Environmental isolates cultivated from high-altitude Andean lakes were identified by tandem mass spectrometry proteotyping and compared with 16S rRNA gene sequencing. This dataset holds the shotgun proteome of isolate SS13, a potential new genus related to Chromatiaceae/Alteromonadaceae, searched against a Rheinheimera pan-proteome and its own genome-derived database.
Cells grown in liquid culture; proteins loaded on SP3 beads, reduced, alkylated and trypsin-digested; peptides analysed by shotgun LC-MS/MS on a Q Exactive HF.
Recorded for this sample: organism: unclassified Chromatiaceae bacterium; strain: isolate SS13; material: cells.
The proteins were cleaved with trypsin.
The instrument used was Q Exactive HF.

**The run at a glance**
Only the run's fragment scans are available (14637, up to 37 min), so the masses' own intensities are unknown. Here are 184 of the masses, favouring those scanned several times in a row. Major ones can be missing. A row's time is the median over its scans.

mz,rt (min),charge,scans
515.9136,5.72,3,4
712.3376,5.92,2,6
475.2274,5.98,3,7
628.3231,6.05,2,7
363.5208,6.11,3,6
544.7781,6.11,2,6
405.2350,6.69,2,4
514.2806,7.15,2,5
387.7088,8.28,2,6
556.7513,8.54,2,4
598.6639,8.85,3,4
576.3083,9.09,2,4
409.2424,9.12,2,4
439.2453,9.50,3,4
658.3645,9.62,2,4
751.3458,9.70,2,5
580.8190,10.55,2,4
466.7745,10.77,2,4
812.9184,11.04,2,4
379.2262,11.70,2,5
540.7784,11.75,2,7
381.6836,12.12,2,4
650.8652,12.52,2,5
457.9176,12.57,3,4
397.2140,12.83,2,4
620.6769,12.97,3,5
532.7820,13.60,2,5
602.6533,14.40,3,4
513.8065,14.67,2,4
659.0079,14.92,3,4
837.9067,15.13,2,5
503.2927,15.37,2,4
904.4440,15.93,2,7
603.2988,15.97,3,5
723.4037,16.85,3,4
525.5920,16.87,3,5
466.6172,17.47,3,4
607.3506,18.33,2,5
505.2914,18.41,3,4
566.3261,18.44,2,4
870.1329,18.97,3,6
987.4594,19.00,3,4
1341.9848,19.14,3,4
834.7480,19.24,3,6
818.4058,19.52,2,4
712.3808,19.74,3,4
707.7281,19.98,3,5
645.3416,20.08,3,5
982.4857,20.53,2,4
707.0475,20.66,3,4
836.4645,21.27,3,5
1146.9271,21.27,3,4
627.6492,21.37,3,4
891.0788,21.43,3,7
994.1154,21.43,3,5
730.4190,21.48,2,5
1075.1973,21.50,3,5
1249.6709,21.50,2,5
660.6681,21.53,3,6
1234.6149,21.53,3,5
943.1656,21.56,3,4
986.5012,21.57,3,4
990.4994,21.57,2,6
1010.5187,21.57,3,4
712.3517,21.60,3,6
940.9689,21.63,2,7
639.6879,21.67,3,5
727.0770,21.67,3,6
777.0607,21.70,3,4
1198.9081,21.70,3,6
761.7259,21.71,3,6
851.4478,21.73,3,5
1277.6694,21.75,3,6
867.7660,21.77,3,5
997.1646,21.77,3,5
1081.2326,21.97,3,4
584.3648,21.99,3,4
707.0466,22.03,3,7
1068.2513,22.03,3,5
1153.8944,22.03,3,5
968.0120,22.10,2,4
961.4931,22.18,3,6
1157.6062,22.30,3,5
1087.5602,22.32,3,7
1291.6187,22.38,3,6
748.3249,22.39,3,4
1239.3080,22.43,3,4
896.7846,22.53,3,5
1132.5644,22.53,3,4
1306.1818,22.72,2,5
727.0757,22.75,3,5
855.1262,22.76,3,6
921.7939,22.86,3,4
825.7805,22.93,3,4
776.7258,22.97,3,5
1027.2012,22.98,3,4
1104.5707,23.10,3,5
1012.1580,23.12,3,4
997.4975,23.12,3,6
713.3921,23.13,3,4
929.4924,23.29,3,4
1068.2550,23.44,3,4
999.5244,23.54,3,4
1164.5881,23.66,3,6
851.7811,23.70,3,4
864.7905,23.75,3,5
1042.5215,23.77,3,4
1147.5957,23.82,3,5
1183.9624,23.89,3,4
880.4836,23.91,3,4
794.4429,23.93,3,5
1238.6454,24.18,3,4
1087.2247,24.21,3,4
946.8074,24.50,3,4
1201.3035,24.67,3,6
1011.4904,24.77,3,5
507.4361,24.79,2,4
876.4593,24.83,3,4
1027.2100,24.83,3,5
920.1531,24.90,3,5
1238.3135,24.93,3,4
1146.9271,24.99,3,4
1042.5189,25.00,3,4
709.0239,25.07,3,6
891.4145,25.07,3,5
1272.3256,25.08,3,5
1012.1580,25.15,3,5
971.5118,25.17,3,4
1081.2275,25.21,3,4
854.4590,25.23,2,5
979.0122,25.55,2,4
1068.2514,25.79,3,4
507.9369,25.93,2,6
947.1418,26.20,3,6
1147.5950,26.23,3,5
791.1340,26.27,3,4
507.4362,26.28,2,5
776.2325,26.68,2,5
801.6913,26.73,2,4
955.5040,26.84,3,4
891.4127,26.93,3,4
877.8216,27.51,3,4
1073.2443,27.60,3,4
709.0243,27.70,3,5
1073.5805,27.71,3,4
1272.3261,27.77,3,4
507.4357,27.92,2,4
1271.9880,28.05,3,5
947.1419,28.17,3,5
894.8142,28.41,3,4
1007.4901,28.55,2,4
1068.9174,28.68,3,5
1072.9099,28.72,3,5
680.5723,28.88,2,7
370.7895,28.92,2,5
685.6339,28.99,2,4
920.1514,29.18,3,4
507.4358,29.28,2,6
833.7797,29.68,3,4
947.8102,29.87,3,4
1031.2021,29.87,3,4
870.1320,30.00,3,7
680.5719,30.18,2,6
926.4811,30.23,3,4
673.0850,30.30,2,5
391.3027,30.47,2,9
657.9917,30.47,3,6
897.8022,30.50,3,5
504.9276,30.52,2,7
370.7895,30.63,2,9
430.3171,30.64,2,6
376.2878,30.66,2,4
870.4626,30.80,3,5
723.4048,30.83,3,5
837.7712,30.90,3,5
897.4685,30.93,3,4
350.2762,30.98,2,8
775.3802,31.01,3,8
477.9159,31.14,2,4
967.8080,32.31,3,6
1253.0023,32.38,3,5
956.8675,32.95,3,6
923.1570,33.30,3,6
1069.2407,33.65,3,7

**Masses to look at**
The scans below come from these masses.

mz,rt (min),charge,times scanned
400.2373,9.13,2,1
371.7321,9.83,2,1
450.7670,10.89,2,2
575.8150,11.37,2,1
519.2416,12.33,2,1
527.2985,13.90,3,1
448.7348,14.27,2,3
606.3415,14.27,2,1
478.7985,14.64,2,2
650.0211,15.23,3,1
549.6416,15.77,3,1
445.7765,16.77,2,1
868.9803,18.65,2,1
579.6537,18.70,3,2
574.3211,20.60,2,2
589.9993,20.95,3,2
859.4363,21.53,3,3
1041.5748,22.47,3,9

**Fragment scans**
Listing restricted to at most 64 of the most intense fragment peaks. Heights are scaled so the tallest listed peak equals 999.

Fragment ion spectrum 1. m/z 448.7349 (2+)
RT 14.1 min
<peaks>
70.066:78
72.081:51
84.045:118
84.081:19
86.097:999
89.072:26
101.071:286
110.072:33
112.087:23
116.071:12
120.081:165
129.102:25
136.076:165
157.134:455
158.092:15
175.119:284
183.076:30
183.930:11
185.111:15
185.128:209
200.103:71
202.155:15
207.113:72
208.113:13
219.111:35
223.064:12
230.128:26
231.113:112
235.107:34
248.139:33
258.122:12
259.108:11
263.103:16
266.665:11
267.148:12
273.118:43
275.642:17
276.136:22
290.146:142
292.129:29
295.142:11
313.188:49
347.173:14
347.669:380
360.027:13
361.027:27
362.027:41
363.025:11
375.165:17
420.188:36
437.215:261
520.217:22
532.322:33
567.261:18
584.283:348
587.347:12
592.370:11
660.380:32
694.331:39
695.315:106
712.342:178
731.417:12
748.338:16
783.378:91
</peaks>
Top hit: LAQFFDR [99%]
Ion assignments:
* 84.045 = immonium Q-NH3
* 86.097 = immonium L/I
* 101.071 = immonium Q
* 112.087 = immonium R-NH3
* 120.081 = immonium F
* 157.134 = a2+
* 158.092 = y1-NH3+
* 175.119 = y1+
* 185.128 = b2+
* 200.103 = int. AQ
* 235.107 = int. FD-CO
* 248.139 = int. QF-CO
* 263.103 = int. FD
* 267.148 = int. FF-CO
* 273.118 = y2-NH3+
* 276.136 = int. QF
* 290.146 = y2+
* 295.142 = int. FF
* 313.188 = b3+
* 347.173 = int. AQF
* 347.669 = y5-H2O++
* 420.188 = y3-NH3+
* 437.215 = y3+
* 567.261 = y4-NH3+
* 584.283 = y4+
* 694.331 = y5-H2O+
* 695.315 = y5-NH3+
* 712.342 = y5+
* 783.378 = y6+

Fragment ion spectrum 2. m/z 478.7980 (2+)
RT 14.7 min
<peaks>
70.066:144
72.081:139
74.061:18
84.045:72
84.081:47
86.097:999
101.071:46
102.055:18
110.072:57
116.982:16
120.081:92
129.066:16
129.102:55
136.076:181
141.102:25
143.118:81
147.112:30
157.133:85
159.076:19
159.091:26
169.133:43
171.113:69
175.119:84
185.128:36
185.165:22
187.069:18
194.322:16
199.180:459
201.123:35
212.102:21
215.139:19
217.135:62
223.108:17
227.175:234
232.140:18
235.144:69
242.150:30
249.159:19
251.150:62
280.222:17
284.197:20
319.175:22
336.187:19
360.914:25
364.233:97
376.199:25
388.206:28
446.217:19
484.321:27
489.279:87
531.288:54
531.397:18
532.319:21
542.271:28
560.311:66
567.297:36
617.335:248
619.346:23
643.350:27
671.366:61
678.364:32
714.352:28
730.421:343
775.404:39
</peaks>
Top hit: LILGAGLSGR [99%]
Ion assignments:
* 86.097 = immonium L/I
* 101.071 = int. GA-CO
* 129.066 = int. GA
* 143.118 = int. LG-CO
* 171.113 = int. LG
* 175.119 = y1+
* 199.180 = a2+
* 201.123 = int. LS
* 227.175 = b2+
* 232.140 = y2+
* 242.150 = int. LGA
* 284.197 = int. ILG
* 319.175 = y3+
* 489.279 = y5+
* 560.311 = y6+
* 617.335 = y7+
* 730.421 = y8+

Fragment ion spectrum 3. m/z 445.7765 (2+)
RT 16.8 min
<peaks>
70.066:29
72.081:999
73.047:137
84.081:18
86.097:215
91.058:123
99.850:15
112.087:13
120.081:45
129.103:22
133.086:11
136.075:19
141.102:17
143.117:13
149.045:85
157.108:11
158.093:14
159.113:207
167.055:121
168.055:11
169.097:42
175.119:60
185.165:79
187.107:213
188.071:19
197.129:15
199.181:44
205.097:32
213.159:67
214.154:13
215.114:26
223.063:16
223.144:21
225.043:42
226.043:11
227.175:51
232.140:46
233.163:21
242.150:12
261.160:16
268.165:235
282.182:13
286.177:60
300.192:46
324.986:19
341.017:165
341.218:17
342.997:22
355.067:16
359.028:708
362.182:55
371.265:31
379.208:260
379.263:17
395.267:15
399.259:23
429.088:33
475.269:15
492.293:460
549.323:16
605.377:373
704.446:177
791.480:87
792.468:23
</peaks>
Top hit: VSVLIFGR [99%]
Ion assignments:
* 72.081 = immonium V
* 86.097 = immonium L/I
* 112.087 = immonium R-NH3
* 120.081 = immonium F
* 157.108 = y1-H2O+
* 158.093 = y1-NH3+
* 159.113 = a2+
* 169.097 = b2-H2O+
* 175.119 = y1+
* 185.165 = int. VL-CO
* 187.107 = b2+
* 199.181 = int. LI-CO
* 205.097 = int. FG
* 213.159 = int. VL
* 215.114 = y2-NH3+
* 227.175 = int. LI
* 232.140 = y2+
* 233.163 = int. IF-CO
* 261.160 = int. IF
* 268.165 = b3-H2O+
* 282.182 = int. SVL-H2O
* 286.177 = b3+
* 300.192 = int. SVL
* 362.182 = y3-NH3+
* 371.265 = a4+
* 379.208 = y3+
* 399.259 = b4+
* 475.269 = y4-NH3+
* 492.293 = y4+
* 605.377 = y5+
* 704.446 = y6+
* 791.480 = y7+

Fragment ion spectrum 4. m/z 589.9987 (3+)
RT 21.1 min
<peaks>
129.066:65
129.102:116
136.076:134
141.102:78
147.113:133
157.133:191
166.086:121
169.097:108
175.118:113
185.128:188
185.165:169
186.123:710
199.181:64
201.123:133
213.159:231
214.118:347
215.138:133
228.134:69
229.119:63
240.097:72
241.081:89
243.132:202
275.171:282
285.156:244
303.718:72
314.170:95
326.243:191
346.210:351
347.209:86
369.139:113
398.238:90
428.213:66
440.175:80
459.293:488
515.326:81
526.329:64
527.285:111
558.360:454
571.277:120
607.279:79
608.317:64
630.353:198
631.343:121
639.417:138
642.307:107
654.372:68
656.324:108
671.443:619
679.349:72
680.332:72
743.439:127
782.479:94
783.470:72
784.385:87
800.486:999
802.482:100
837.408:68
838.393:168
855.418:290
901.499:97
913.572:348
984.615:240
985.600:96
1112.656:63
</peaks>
Top hit: NVALEEQAIEVILAGAK [98%]
Ion assignments:
* 129.066 = int. AG
* 129.102 = y1-H2O+
* 147.113 = y1+
* 157.133 = int. AL-CO
* 185.128 = int. AL
* 185.165 = int. VI-CO
* 186.123 = a2+
* 201.123 = y2-NH3+
* 213.159 = int. VI
* 214.118 = b2+
* 215.138 = int. LE-CO
* 229.119 = int. EV
* 243.132 = int. LE
* 275.171 = y3+
* 285.156 = b3+
* 314.170 = int. ALE
* 326.243 = int. VIL
* 346.210 = y4+
* 398.238 = b4+
* 459.293 = y5+
* 527.285 = b5+
* 656.324 = b6+
* 671.443 = y7+
* 782.479 = y8-H2O+
* 784.385 = b7+
* 800.486 = y8+
* 837.408 = b8-H2O+
* 838.393 = b8-NH3+
* 855.418 = b8+
* 913.572 = y9+
* 984.615 = y10+
* 1112.656 = y11+

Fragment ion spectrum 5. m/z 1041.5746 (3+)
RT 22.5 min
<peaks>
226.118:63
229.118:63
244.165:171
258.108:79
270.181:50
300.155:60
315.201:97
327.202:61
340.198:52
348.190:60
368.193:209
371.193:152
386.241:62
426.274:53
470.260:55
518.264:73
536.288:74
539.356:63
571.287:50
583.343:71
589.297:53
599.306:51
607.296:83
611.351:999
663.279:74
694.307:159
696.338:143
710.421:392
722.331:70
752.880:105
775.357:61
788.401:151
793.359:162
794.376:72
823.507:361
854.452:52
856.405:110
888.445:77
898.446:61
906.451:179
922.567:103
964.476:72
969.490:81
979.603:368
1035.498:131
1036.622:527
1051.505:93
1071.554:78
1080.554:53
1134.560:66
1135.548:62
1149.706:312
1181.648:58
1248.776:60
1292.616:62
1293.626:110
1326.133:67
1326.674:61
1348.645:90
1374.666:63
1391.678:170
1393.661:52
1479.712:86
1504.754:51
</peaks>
Top hit: AIYSTADALEQEVLAADLVIGGVLVPGAAAPK [99%]
Ion assignments:
* 226.118 = int. PGA
* 229.118 = int. EV
* 244.165 = y2+
* 258.108 = int. EQ
* 270.181 = int. VIG
* 300.155 = int. DAL
* 315.201 = y3+
* 327.202 = int. VIGG
* 348.190 = b3+
* 368.193 = int. PGAAA
* 371.193 = int. LEQ
* 386.241 = y4+
* 470.260 = int. QEVL
* 518.264 = b5-H2O+
* 589.297 = b6-H2O+
* 611.351 = y7+
* 710.421 = y8+
* 722.331 = b7+
* 775.357 = b8-H2O+
* 793.359 = b8+
* 823.507 = y9+
* 888.445 = b9-H2O+
* 906.451 = b9+
* 922.567 = y10+
* 979.603 = y11+
* 1035.498 = b10+
* 1036.622 = y12+
* 1149.706 = y13+
* 1248.776 = y14+
* 1292.616 = b12+
* 1374.666 = b13-NH3+
* 1391.678 = b13+
* 1504.754 = b14+

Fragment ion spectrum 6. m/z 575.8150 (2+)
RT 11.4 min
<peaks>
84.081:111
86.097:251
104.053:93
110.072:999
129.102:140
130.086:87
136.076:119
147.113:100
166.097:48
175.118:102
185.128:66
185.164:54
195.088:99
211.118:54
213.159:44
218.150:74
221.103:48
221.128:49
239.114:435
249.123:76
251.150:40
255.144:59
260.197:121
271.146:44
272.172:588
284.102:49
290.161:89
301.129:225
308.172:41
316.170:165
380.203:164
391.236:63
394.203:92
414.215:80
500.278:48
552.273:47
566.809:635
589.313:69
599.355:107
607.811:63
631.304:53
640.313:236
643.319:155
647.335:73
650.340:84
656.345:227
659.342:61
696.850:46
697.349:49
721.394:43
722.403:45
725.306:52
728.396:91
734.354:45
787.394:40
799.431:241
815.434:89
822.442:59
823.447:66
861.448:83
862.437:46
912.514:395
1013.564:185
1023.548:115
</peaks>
Top hit: HTLAEVVEPR [99%]
Ion assignments:
* 86.097 = immonium L/I
* 110.072 = immonium H
* 175.118 = y1+
* 185.128 = int. LA
* 211.118 = a2+
* 221.103 = b2-H2O+
* 239.114 = b2+
* 255.144 = y2-NH3+
* 272.172 = y2+
* 500.278 = y4+
* 552.273 = b5+
* 566.809 = parent-H2O++
* 599.355 = y5+
* 728.396 = y6+
* 799.431 = y7+
* 861.448 = b8-H2O+
* 912.514 = y8+
* 1013.564 = y9+

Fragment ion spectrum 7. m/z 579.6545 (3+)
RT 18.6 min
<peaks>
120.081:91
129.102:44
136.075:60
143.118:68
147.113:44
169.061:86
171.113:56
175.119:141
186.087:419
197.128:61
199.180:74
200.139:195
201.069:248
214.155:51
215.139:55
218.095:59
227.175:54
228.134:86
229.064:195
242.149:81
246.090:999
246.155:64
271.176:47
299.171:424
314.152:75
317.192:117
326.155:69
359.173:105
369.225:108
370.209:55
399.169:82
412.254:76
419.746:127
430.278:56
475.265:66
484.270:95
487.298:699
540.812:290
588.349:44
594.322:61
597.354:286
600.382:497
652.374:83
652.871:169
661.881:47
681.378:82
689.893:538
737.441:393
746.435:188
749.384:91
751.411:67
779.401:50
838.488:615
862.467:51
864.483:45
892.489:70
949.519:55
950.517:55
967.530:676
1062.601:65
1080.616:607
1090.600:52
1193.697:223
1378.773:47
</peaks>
Top hit: MNIGQILETHLGLAAR [99%]
Ion assignments:
* 143.118 = int. IG-CO
* 171.113 = int. IG
* 175.119 = y1+
* 186.087 = int. GQ
* 199.180 = int. IL-CO
* 200.139 = int. NI-CO
* 214.155 = int. QI-CO
* 218.095 = a2+
* 227.175 = int. IL
* 228.134 = int. NI
* 229.064 = b2-NH3+
* 242.149 = int. QI
* 246.090 = b2+
* 246.155 = y2+
* 299.171 = int. IGQ
* 317.192 = y3+
* 359.173 = b3+
* 369.225 = y7++
* 399.169 = b4-NH3+
* 412.254 = int. IGQI
* 419.746 = y8++
* 430.278 = y4+
* 475.265 = y9-H2O++
* 484.270 = y9++
* 487.298 = y5+
* 540.812 = y10++
* 588.349 = y11-H2O++
* 597.354 = y11++
* 600.382 = y6+
* 652.374 = y12-H2O++
* 652.871 = y12-NH3++
* 681.378 = y13-NH3++
* 689.893 = y13++
* 737.441 = y7+
* 746.435 = y14++
* 838.488 = y8+
* 949.519 = y9-H2O+
* 950.517 = y9-H2O+ iso1
* 967.530 = y9+
* 1062.601 = y10-H2O+
* 1080.616 = y10+
* 1193.697 = y11+
* 1378.773 = y13+

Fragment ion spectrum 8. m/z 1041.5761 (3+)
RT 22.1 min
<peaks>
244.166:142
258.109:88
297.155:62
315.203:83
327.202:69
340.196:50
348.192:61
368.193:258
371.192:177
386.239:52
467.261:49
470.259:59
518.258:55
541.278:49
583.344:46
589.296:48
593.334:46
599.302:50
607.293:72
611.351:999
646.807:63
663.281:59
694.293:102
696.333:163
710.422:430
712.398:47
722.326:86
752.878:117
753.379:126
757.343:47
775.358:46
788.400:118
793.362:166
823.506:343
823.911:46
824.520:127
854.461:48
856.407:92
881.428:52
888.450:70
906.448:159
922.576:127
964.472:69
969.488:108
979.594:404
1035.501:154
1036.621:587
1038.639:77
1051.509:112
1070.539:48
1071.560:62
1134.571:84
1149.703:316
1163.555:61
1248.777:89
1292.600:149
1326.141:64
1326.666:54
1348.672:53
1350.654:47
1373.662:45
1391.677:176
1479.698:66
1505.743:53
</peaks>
Same precursor as scan 5 and at about the same time. The peaks in common include scan 5's y7+, y8+, y9+, y10+, y11+, y12+, y13+ and y14+.
Top hit: AIYSTADALEQEVLAADLVIGGVLVPGAAAPK [99%]
Ion assignments:
* 244.166 = y2+
* 258.109 = int. EQ
* 297.155 = int. PGAA
* 315.203 = y3+
* 327.202 = int. VIGG
* 348.192 = b3+
* 368.193 = int. PGAAA
* 371.192 = int. LEQ
* 386.239 = y4+
* 470.259 = int. QEVL
* 518.258 = b5-H2O+
* 589.296 = b6-H2O+
* 611.351 = y7+
* 710.422 = y8+
* 722.326 = b7+
* 775.358 = b8-H2O+
* 793.362 = b8+
* 823.506 = y9+
* 888.450 = b9-H2O+
* 906.448 = b9+
* 922.576 = y10+
* 979.594 = y11+
* 1035.501 = b10+
* 1036.621 = y12+
* 1149.703 = y13+
* 1163.555 = b11+
* 1248.777 = y14+
* 1292.600 = b12+
* 1373.662 = b13-H2O+
* 1391.677 = b13+

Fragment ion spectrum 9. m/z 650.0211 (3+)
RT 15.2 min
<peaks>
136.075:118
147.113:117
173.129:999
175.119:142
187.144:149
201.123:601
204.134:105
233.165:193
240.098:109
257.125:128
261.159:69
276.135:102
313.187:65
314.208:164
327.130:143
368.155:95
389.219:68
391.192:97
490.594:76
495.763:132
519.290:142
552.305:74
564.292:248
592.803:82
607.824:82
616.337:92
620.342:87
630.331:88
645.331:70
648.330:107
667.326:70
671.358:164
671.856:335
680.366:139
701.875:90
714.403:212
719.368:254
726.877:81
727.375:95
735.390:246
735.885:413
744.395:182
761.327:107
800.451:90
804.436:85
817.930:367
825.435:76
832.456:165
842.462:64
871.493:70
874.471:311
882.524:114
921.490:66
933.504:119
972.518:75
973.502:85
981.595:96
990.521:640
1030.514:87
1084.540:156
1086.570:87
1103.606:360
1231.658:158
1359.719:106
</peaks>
Top hit: TVLFQQQLGTLAEKSER [99%]
Ion assignments:
* 173.129 = a2+
* 175.119 = y1+
* 201.123 = b2+
* 233.165 = int. LF-CO
* 257.125 = int. QQ
* 261.159 = int. LF
* 276.135 = int. FQ
* 314.208 = b3+
* 389.219 = int. LFQ
* 391.192 = y3+
* 495.763 = y9++
* 519.290 = y4+
* 552.305 = y10++
* 607.824 = y11-NH3++
* 616.337 = y11++
* 648.330 = y5+
* 671.358 = y12-H2O++
* 671.856 = y12-NH3++
* 680.366 = y12++
* 719.368 = y6+
* 735.390 = y13-H2O++
* 735.885 = y13-NH3++
* 744.395 = y13++
* 817.930 = y14++
* 832.456 = y7+
* 874.471 = y15++
* 933.504 = y8+
* 972.518 = y9-H2O+
* 973.502 = y9-NH3+
* 990.521 = y9+
* 1086.570 = y10-NH3+
* 1103.606 = y10+
* 1231.658 = y11+
* 1359.719 = y12+

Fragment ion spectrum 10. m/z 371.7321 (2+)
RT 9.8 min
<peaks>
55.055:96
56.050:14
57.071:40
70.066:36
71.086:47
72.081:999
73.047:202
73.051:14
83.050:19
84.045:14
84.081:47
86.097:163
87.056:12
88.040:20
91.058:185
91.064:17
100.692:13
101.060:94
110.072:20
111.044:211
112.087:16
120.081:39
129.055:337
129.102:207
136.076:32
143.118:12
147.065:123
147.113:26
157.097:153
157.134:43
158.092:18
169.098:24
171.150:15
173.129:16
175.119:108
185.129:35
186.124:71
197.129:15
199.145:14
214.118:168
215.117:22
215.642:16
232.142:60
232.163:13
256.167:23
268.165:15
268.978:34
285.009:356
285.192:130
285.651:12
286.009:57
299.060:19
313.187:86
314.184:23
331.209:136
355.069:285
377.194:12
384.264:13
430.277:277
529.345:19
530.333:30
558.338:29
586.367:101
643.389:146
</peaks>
Top hit: VGGVVVGR [99%]
Ion assignments:
* 72.081 = immonium V
* 112.087 = immonium R-NH3
* 129.102 = a2+
* 157.097 = b2+
* 158.092 = y1-NH3+
* 171.150 = int. VV-CO
* 175.119 = y1+
* 186.124 = a3+
* 199.145 = int. VV
* 214.118 = b3+
* 215.117 = y2-NH3+
* 215.642 = y4++
* 232.142 = y2+
* 256.167 = int. GVV
* 285.192 = a4+
* 313.187 = b4+
* 314.184 = y3-NH3+
* 331.209 = y3+
* 430.277 = y4+
* 529.345 = y5+
* 586.367 = y6+
* 643.389 = y7+

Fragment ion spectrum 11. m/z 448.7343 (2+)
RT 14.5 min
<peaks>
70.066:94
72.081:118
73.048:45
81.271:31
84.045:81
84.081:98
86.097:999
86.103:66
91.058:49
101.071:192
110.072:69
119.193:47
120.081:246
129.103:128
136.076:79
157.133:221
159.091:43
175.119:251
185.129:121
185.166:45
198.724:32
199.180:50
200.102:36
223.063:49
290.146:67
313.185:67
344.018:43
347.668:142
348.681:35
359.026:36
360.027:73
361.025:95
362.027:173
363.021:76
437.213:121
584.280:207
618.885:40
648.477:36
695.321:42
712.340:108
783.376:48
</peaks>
The same precursor as scan 1 and at about the same time. Shared peaks include scan 1's b2+, b3+, y1+, y2+, y3+, y4+, y5+ and y6+.
Top hit: LAQFFDR [99%]
Ion assignments:
* 84.045 = immonium Q-NH3
* 86.097 = immonium L/I
* 101.071 = immonium Q
* 120.081 = immonium F
* 157.133 = a2+
* 175.119 = y1+
* 185.129 = b2+
* 200.102 = int. AQ
* 290.146 = y2+
* 313.185 = b3+
* 347.668 = y5-H2O++
* 437.213 = y3+
* 584.280 = y4+
* 695.321 = y5-NH3+
* 712.340 = y5+
* 783.376 = y6+

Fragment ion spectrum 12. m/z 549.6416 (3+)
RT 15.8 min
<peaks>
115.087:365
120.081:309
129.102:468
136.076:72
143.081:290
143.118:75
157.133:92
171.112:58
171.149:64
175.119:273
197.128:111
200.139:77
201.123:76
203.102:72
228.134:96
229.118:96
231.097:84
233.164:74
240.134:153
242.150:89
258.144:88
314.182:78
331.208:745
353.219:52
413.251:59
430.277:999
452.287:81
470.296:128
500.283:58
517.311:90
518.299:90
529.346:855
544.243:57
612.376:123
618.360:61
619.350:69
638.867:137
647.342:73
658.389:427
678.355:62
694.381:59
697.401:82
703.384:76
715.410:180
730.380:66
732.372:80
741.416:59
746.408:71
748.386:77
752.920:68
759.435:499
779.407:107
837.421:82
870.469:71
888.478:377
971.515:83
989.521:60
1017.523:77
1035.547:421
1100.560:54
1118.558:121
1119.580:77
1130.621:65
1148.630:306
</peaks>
Top hit: AAVEKLFETEVVGVR [99%]
Ion assignments:
* 115.087 = a2+
* 120.081 = immonium F
* 143.081 = b2+
* 143.118 = int. AV-CO
* 171.112 = int. AV
* 175.119 = y1+
* 201.123 = int. VE-CO
* 203.102 = int. ET-CO
* 229.118 = int. VE
* 231.097 = int. ET
* 240.134 = int. EK-H2O
* 242.150 = b3+
* 258.144 = int. EK
* 314.182 = y3-NH3+
* 331.208 = y3+
* 413.251 = y4-NH3+
* 430.277 = y4+
* 470.296 = int. VEKL
* 518.299 = int. EKLF
* 529.346 = y5+
* 612.376 = b6+
* 638.867 = y11++
* 658.389 = y6+
* 678.355 = b13-H2O++
* 694.381 = y12-H2O++
* 703.384 = y12++
* 752.920 = y13++
* 759.435 = b7+
* 870.469 = b8-H2O+
* 888.478 = b8+
* 971.515 = b9-H2O+
* 989.521 = b9+
* 1035.547 = y9+
* 1100.560 = b10-H2O+
* 1130.621 = y10-H2O+
* 1148.630 = y10+

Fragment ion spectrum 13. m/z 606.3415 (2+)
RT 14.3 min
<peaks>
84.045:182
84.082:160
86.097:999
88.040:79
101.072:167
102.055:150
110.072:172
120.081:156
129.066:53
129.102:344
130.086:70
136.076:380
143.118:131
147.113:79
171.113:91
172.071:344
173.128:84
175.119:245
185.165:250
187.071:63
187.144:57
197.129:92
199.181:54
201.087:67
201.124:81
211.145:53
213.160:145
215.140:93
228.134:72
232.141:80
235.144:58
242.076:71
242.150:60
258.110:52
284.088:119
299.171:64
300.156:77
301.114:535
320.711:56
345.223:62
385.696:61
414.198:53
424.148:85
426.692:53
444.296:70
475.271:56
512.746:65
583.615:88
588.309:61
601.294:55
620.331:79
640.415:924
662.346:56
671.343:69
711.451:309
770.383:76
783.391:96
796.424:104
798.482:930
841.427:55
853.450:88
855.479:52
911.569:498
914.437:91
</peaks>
Top hit: NGELSAPVVIGR [99%]
Ion assignments:
* 84.045 = immonium E-H2O
* 86.097 = immonium L/I
* 102.055 = immonium E
* 143.118 = int. IG-CO
* 171.113 = int. IG
* 172.071 = b2+
* 173.128 = int. LS-CO
* 175.119 = y1+
* 185.165 = int. VI-CO
* 187.071 = int. GE
* 197.129 = int. PV
* 201.124 = int. LS
* 213.160 = int. VI
* 232.141 = y2+
* 284.088 = b3-NH3+
* 300.156 = int. GEL
* 301.114 = b3+
* 320.711 = y6++
* 345.223 = y3+
* 414.198 = b4+
* 444.296 = y4+
* 640.415 = y6+
* 711.451 = y7+
* 798.482 = y8+
* 911.569 = y9+

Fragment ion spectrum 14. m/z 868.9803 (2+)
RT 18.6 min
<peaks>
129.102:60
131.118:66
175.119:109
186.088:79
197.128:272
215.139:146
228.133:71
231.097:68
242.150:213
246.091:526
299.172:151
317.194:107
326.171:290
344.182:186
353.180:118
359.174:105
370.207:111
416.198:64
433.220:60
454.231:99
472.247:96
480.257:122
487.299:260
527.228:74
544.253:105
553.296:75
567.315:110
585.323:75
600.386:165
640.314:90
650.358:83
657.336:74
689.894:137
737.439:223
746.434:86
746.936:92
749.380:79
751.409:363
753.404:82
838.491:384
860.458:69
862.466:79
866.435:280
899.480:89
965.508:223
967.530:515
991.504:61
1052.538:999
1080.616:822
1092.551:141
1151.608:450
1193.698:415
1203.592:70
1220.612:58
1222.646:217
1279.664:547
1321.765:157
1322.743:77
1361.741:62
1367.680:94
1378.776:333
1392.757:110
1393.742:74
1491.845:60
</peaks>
The same neutral mass as scan 7, in a different charge state and at about the same time. Shared peaks include that scan's y7+, y8+, y9+, y10+, y11+, y13+, y13++ and y14++.
Top hit: MNIGQILETHLGLAAR [99%]
Ion assignments:
* 175.119 = y1+
* 186.088 = int. GQ
* 228.133 = int. NI
* 231.097 = int. ET
* 242.150 = int. QI
* 246.091 = b2+
* 299.172 = int. IGQ
* 317.194 = y3+
* 326.171 = int. LET-H2O
* 344.182 = int. LET
* 359.174 = b3+
* 416.198 = b4+
* 487.299 = y5+
* 527.228 = b5-NH3+
* 544.253 = b5+
* 600.386 = y6+
* 640.314 = b6-NH3+
* 657.336 = b6+
* 689.894 = y13++
* 737.439 = y7+
* 746.434 = y14++
* 746.936 = y14++ iso1
* 753.404 = b7-NH3+
* 838.491 = y8+
* 860.458 = parent-NH3++
* 967.530 = y9+
* 1080.616 = y10+
* 1193.698 = y11+
* 1321.765 = y12+
* 1361.741 = y13-NH3+
* 1378.776 = y13+
* 1491.845 = y14+

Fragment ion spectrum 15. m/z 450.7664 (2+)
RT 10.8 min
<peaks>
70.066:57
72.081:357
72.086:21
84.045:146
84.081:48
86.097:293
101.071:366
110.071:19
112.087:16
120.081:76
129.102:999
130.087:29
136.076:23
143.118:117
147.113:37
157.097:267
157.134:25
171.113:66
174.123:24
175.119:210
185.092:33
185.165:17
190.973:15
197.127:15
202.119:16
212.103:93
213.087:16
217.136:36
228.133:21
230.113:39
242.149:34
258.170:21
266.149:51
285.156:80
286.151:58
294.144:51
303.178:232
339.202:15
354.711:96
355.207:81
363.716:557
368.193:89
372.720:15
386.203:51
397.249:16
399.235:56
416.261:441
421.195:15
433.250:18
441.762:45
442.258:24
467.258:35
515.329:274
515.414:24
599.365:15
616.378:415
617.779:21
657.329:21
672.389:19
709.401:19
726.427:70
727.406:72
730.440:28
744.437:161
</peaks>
Top hit: GVQTVLQR [99%]
Ion assignments:
* 72.081 = immonium V
* 84.045 = immonium Q-NH3
* 86.097 = immonium L/I
* 101.071 = immonium Q
* 112.087 = immonium R-NH3
* 129.102 = a2+
* 157.097 = b2+
* 175.119 = y1+
* 202.119 = int. QT-CO
* 212.103 = int. QT-H2O
* 228.133 = int. VQ
* 230.113 = int. QT
* 242.149 = int. LQ
* 258.170 = y4++
* 285.156 = b3+
* 286.151 = y2-NH3+
* 303.178 = y2+
* 363.716 = y6-H2O++
* 368.193 = b4-H2O+
* 372.720 = y6++
* 386.203 = b4+
* 399.235 = y3-NH3+
* 416.261 = y3+
* 441.762 = parent-H2O++
* 442.258 = parent-NH3++
* 467.258 = b5-H2O+
* 515.329 = y4+
* 616.378 = y5+
* 727.406 = y6-NH3+
* 744.437 = y6+

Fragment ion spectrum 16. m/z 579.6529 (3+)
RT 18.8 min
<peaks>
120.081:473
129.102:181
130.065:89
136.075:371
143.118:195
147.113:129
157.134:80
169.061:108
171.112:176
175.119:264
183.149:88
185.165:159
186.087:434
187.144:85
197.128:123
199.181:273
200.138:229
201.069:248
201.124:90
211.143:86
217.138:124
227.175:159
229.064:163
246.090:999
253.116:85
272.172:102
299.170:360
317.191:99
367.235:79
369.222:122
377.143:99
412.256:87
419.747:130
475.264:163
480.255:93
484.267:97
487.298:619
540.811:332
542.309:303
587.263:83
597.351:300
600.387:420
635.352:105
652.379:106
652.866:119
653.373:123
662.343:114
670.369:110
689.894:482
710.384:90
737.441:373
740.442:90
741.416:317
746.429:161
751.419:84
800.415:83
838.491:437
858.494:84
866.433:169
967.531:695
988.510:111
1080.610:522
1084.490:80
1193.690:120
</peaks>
The same precursor as scan 7 and at about the same time. The peaks in common include that scan's y9+, y9++, y10+, y10++, y11+, y11++, y13++ and y14++.
Top hit: MNIGQILETHLGLAAR [99%]
Ion assignments:
* 143.118 = int. IG-CO
* 171.112 = int. IG
* 175.119 = y1+
* 186.087 = int. GQ
* 199.181 = int. IL-CO
* 227.175 = int. IL
* 229.064 = b2-NH3+
* 246.090 = b2+
* 299.170 = int. IGQ
* 317.191 = y3+
* 369.222 = y7++
* 412.256 = int. IGQI
* 419.747 = y8++
* 475.264 = y9-H2O++
* 484.267 = y9++
* 487.298 = y5+
* 540.811 = y10++
* 597.351 = y11++
* 600.387 = y6+
* 652.379 = y12-H2O++
* 652.866 = y12-NH3++
* 653.373 = y12-NH3++ iso1
* 689.894 = y13++
* 737.441 = y7+
* 746.429 = y14++
* 838.491 = y8+
* 967.531 = y9+
* 1080.610 = y10+
* 1193.690 = y11+

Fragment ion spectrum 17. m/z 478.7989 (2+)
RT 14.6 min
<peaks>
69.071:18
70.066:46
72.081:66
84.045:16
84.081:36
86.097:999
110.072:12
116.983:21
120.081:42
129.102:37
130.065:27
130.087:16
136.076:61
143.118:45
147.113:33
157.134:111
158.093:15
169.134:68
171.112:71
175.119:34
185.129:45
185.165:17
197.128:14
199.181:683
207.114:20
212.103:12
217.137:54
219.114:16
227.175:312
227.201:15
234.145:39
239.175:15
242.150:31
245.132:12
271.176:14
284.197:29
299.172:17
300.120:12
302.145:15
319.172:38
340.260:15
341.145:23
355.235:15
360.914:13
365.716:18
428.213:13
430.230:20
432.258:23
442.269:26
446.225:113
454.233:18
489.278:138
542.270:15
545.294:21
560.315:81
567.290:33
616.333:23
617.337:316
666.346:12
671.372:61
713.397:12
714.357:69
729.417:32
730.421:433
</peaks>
Same precursor as scan 2 and at about the same time. Shared peaks include scan 2's b2+, y1+, y3+, y5+, y6+, y7+ and y8+.
Top hit: LILGAGLSGR [99%]
Ion assignments:
* 86.097 = immonium L/I
* 143.118 = int. LG-CO
* 158.093 = y1-NH3+
* 171.112 = int. LG
* 175.119 = y1+
* 199.181 = a2+
* 227.175 = b2+
* 242.150 = int. LGA
* 284.197 = int. ILG
* 299.172 = int. LGAG
* 302.145 = y3-NH3+
* 319.172 = y3+
* 340.260 = b3+
* 355.235 = int. ILGA
* 365.716 = y8++
* 432.258 = y4+
* 489.278 = y5+
* 560.315 = y6+
* 617.337 = y7+
* 713.397 = y8-NH3+
* 730.421 = y8+

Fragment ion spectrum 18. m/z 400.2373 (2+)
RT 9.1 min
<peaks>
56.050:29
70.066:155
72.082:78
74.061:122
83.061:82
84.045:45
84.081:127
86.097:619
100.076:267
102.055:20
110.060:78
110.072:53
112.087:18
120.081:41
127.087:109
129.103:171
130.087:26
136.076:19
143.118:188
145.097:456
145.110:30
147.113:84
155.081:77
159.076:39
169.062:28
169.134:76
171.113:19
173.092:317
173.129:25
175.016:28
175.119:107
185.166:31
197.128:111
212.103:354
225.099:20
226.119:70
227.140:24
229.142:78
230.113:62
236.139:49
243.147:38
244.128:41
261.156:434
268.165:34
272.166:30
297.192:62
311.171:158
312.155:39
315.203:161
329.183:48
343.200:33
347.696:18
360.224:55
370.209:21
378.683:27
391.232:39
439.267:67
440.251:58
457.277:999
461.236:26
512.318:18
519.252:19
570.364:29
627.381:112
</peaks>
Top hit: ATGIPVNK [99%]
Ion assignments:
* 70.066 = immonium P
* 72.082 = immonium V
* 74.061 = immonium T
* 84.081 = immonium K-NH3
* 86.097 = immonium L/I
* 129.103 = y1-H2O+
* 130.087 = y1-NH3+
* 143.118 = int. GI-CO
* 145.097 = a2+
* 147.113 = y1+
* 155.081 = b2-H2O+
* 159.076 = int. TG
* 169.134 = int. PV-CO
* 171.113 = int. GI
* 173.092 = b2+
* 197.128 = int. PV
* 212.103 = b3-H2O+
* 229.142 = y4++
* 230.113 = b3+
* 243.147 = y2-H2O+
* 244.128 = y2-NH3+
* 261.156 = y2+
* 268.165 = int. GIP
* 311.171 = int. PVN
* 315.203 = a4+
* 343.200 = b4+
* 360.224 = y3+
* 391.232 = parent-H2O++
* 439.267 = y4-H2O+
* 440.251 = b5+
* 457.277 = y4+
* 570.364 = y5+
* 627.381 = y6+

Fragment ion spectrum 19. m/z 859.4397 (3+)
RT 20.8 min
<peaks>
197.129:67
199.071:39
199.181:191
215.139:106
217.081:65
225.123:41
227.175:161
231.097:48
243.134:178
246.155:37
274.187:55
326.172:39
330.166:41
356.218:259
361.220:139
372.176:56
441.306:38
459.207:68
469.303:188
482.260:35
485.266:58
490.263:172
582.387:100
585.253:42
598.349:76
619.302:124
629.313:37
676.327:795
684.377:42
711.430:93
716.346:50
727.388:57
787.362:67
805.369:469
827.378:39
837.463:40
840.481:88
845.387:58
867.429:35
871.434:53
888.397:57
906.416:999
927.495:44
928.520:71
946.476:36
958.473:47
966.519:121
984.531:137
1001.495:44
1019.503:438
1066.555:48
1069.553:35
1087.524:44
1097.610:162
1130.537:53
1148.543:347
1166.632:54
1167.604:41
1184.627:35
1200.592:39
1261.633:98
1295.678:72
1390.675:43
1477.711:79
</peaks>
Top hit: LIELLEESGISELEITEGEESVR picked at isotope +2 [99%]
Ion assignments:
* 197.129 = int. IT-H2O
* 199.071 = int. ES-H2O
* 199.181 = a2+
* 215.139 = int. IT
* 217.081 = int. ES
* 225.123 = int. IE-H2O
* 227.175 = b2+
* 231.097 = int. TE
* 243.134 = int. IE
* 274.187 = y2+
* 330.166 = int. ISE
* 356.218 = b3+
* 361.220 = y3+
* 372.176 = int. LEE
* 441.306 = a4+
* 459.207 = int. LEES
* 469.303 = b4+
* 490.263 = y4+
* 582.387 = b5+
* 619.302 = y5+
* 676.327 = y6+
* 711.430 = b6+
* 787.362 = y7-H2O+
* 805.369 = y7+
* 840.481 = b7+
* 906.416 = y8+
* 966.519 = b9-H2O+
* 984.531 = b9+
* 1001.495 = y9-H2O+
* 1019.503 = y9+
* 1097.610 = b10+
* 1130.537 = y10-H2O+
* 1148.543 = y10+
* 1166.632 = b11-H2O+
* 1261.633 = y11+
* 1295.678 = b12-H2O+
* 1390.675 = y12+
* 1477.711 = y13+

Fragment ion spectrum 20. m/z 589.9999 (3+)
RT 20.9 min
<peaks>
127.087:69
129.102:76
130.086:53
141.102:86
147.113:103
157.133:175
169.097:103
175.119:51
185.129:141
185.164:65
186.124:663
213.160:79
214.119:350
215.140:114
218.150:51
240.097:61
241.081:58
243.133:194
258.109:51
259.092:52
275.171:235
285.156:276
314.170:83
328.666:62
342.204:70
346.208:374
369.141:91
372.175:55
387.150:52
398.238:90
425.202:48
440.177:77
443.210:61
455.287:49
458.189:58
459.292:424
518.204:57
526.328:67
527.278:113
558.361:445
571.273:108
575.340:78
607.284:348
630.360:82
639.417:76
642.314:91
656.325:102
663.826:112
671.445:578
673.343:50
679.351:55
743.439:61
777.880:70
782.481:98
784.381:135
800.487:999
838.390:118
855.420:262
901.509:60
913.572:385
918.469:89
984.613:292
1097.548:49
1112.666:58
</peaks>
The same precursor as scan 4 and at about the same time. Recurring here: scan 4's y3+, y4+, y5+, y7+, y8+, y9+, y10+ and y11+.
Top hit: NVALEEQAIEVILAGAK [95%]
Ion assignments:
* 129.102 = y1-H2O+
* 130.086 = y1-NH3+
* 147.113 = y1+
* 157.133 = int. AL-CO
* 185.129 = int. AL
* 185.164 = int. VI-CO
* 186.124 = a2+
* 213.160 = int. VI
* 214.119 = b2+
* 215.140 = int. LE-CO
* 218.150 = y2+
* 240.097 = int. EQ-H2O
* 241.081 = int. EE-H2O
* 243.133 = int. LE
* 258.109 = int. EQ
* 259.092 = int. EE
* 275.171 = y3+
* 285.156 = b3+
* 314.170 = int. ALE
* 342.204 = int. IEV
* 346.208 = y4+
* 369.141 = int. EEQ-H2O
* 372.175 = int. LEE
* 387.150 = int. EEQ
* 398.238 = b4+
* 443.210 = int. ALEE
* 455.287 = int. IEVI
* 458.189 = int. EEQA
* 459.292 = y5+
* 527.278 = b5+
* 656.325 = b6+
* 671.445 = y7+
* 782.481 = y8-H2O+
* 784.381 = b7+
* 800.487 = y8+
* 838.390 = b8-NH3+
* 855.420 = b8+
* 913.572 = y9+
* 984.613 = y10+
* 1097.548 = b10+
* 1112.666 = y11+

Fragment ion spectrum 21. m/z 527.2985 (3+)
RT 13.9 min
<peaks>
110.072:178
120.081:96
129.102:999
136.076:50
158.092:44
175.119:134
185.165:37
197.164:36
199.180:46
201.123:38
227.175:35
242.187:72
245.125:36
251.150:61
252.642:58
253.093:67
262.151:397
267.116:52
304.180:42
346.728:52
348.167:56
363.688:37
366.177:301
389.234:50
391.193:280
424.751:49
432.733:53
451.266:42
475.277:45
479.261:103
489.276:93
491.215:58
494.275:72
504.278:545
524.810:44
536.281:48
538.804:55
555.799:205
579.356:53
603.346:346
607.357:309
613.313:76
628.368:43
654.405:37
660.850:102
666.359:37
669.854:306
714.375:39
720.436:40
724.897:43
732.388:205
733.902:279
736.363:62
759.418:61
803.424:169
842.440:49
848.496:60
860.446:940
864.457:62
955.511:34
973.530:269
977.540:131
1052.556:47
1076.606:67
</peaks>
Top hit: LKLDHLGAEVLESR [99%]
Ion assignments:
* 110.072 = immonium H
* 158.092 = y1-NH3+
* 175.119 = y1+
* 242.187 = b2+
* 245.125 = y2-NH3+
* 251.150 = int. HL
* 252.642 = y4++
* 253.093 = int. DH
* 262.151 = y2+
* 304.180 = b5++
* 366.177 = int. LDH
* 389.234 = b7++
* 391.193 = y3+
* 424.751 = b8++
* 479.261 = int. LDHL
* 489.276 = b9++
* 494.275 = int. KLDH
* 504.278 = y4+
* 538.804 = b10++
* 555.799 = y10++
* 579.356 = a5+
* 603.346 = y5+
* 607.357 = b5+
* 613.313 = y11++
* 660.850 = y12-H2O++
* 669.854 = y12++
* 714.375 = y6-H2O+
* 720.436 = b6+
* 724.897 = y13-H2O++
* 732.388 = y6+
* 733.902 = y13++
* 803.424 = y7+
* 842.440 = y8-H2O+
* 848.496 = b8+
* 860.446 = y8+
* 955.511 = y9-H2O+
* 973.530 = y9+
* 977.540 = b9+
* 1076.606 = b10+

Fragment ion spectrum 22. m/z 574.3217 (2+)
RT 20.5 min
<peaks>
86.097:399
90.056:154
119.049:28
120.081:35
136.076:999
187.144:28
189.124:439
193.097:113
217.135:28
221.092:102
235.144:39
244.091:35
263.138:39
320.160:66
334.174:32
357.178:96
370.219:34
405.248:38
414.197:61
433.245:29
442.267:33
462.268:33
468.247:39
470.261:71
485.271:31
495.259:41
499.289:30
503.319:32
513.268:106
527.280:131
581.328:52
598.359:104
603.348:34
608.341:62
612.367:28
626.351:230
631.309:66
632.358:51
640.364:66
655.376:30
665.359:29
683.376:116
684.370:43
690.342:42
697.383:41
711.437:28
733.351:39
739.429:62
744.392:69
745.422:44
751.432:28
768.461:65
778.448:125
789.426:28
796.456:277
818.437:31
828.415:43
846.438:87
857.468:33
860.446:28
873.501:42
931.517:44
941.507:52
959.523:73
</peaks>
Top hit: VGIGGEIIGYVA [90%]
Ion assignments:
* 86.097 = immonium L/I
* 90.056 = y1+
* 136.076 = immonium Y
* 189.124 = y2+
* 193.097 = int. GY-CO
* 221.092 = int. GY
* 235.144 = int. YV-CO
* 244.091 = int. GGE
* 263.138 = int. YV
* 320.160 = int. GYV
* 334.174 = y3-H2O+
* 357.178 = int. IGGE
* 433.245 = int. IGYV
* 485.271 = a6+
* 495.259 = b6-H2O+
* 513.268 = b6+
* 598.359 = a7+
* 608.341 = b7-H2O+
* 626.351 = b7+
* 711.437 = a8+
* 739.429 = b8+
* 768.461 = a9+
* 778.448 = b9-H2O+
* 796.456 = b9+
* 860.446 = y9-H2O+
* 941.507 = b10-H2O+
* 959.523 = b10+

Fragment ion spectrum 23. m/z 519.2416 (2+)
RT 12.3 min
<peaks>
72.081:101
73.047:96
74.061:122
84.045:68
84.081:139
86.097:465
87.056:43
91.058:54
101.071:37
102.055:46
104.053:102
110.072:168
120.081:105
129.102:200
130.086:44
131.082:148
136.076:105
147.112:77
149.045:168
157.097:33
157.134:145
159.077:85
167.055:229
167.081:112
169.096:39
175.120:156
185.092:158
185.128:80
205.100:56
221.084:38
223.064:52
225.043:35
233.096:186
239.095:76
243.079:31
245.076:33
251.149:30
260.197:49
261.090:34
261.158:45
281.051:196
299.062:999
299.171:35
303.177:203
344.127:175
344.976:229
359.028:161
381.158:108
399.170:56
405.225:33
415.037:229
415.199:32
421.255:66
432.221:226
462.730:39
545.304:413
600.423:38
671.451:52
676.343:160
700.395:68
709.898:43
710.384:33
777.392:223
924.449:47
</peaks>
Top hit: EMTMLEQR [95%]
Ion assignments:
* 74.061 = immonium T
* 84.045 = immonium E-H2O
* 86.097 = immonium L/I
* 101.071 = immonium Q
* 102.055 = a1+
* 104.053 = immonium M
* 175.120 = y1+
* 233.096 = a2+
* 243.079 = b2-H2O+
* 261.090 = b2+
* 303.177 = y2+
* 344.127 = b3-H2O+
* 432.221 = y3+
* 545.304 = y4+
* 676.343 = y5+
* 777.392 = y6+

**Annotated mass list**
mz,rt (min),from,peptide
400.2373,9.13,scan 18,ATGIPVNK
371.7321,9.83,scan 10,VGGVVVGR
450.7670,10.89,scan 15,GVQTVLQR
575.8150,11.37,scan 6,HTLAEVVEPR
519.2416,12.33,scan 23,EMTMLEQR
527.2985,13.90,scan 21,LKLDHLGAEVLESR
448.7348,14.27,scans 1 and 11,LAQFFDR
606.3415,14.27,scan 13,NGELSAPVVIGR
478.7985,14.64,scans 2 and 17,LILGAGLSGR
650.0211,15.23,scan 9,TVLFQQQLGTLAEKSER
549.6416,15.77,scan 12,AAVEKLFETEVVGVR
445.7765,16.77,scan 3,VSVLIFGR
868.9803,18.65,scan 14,MNIGQILETHLGLAAR
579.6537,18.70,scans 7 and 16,MNIGQILETHLGLAAR
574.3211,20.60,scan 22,VGIGGEIIGYVA
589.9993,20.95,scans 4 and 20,NVALEEQAIEVILAGAK
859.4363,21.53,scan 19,LIELLEESGISELEITEGEESVR picked at isotope +2
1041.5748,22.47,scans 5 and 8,AIYSTADALEQEVLAADLVIGGVLVPGAAAPK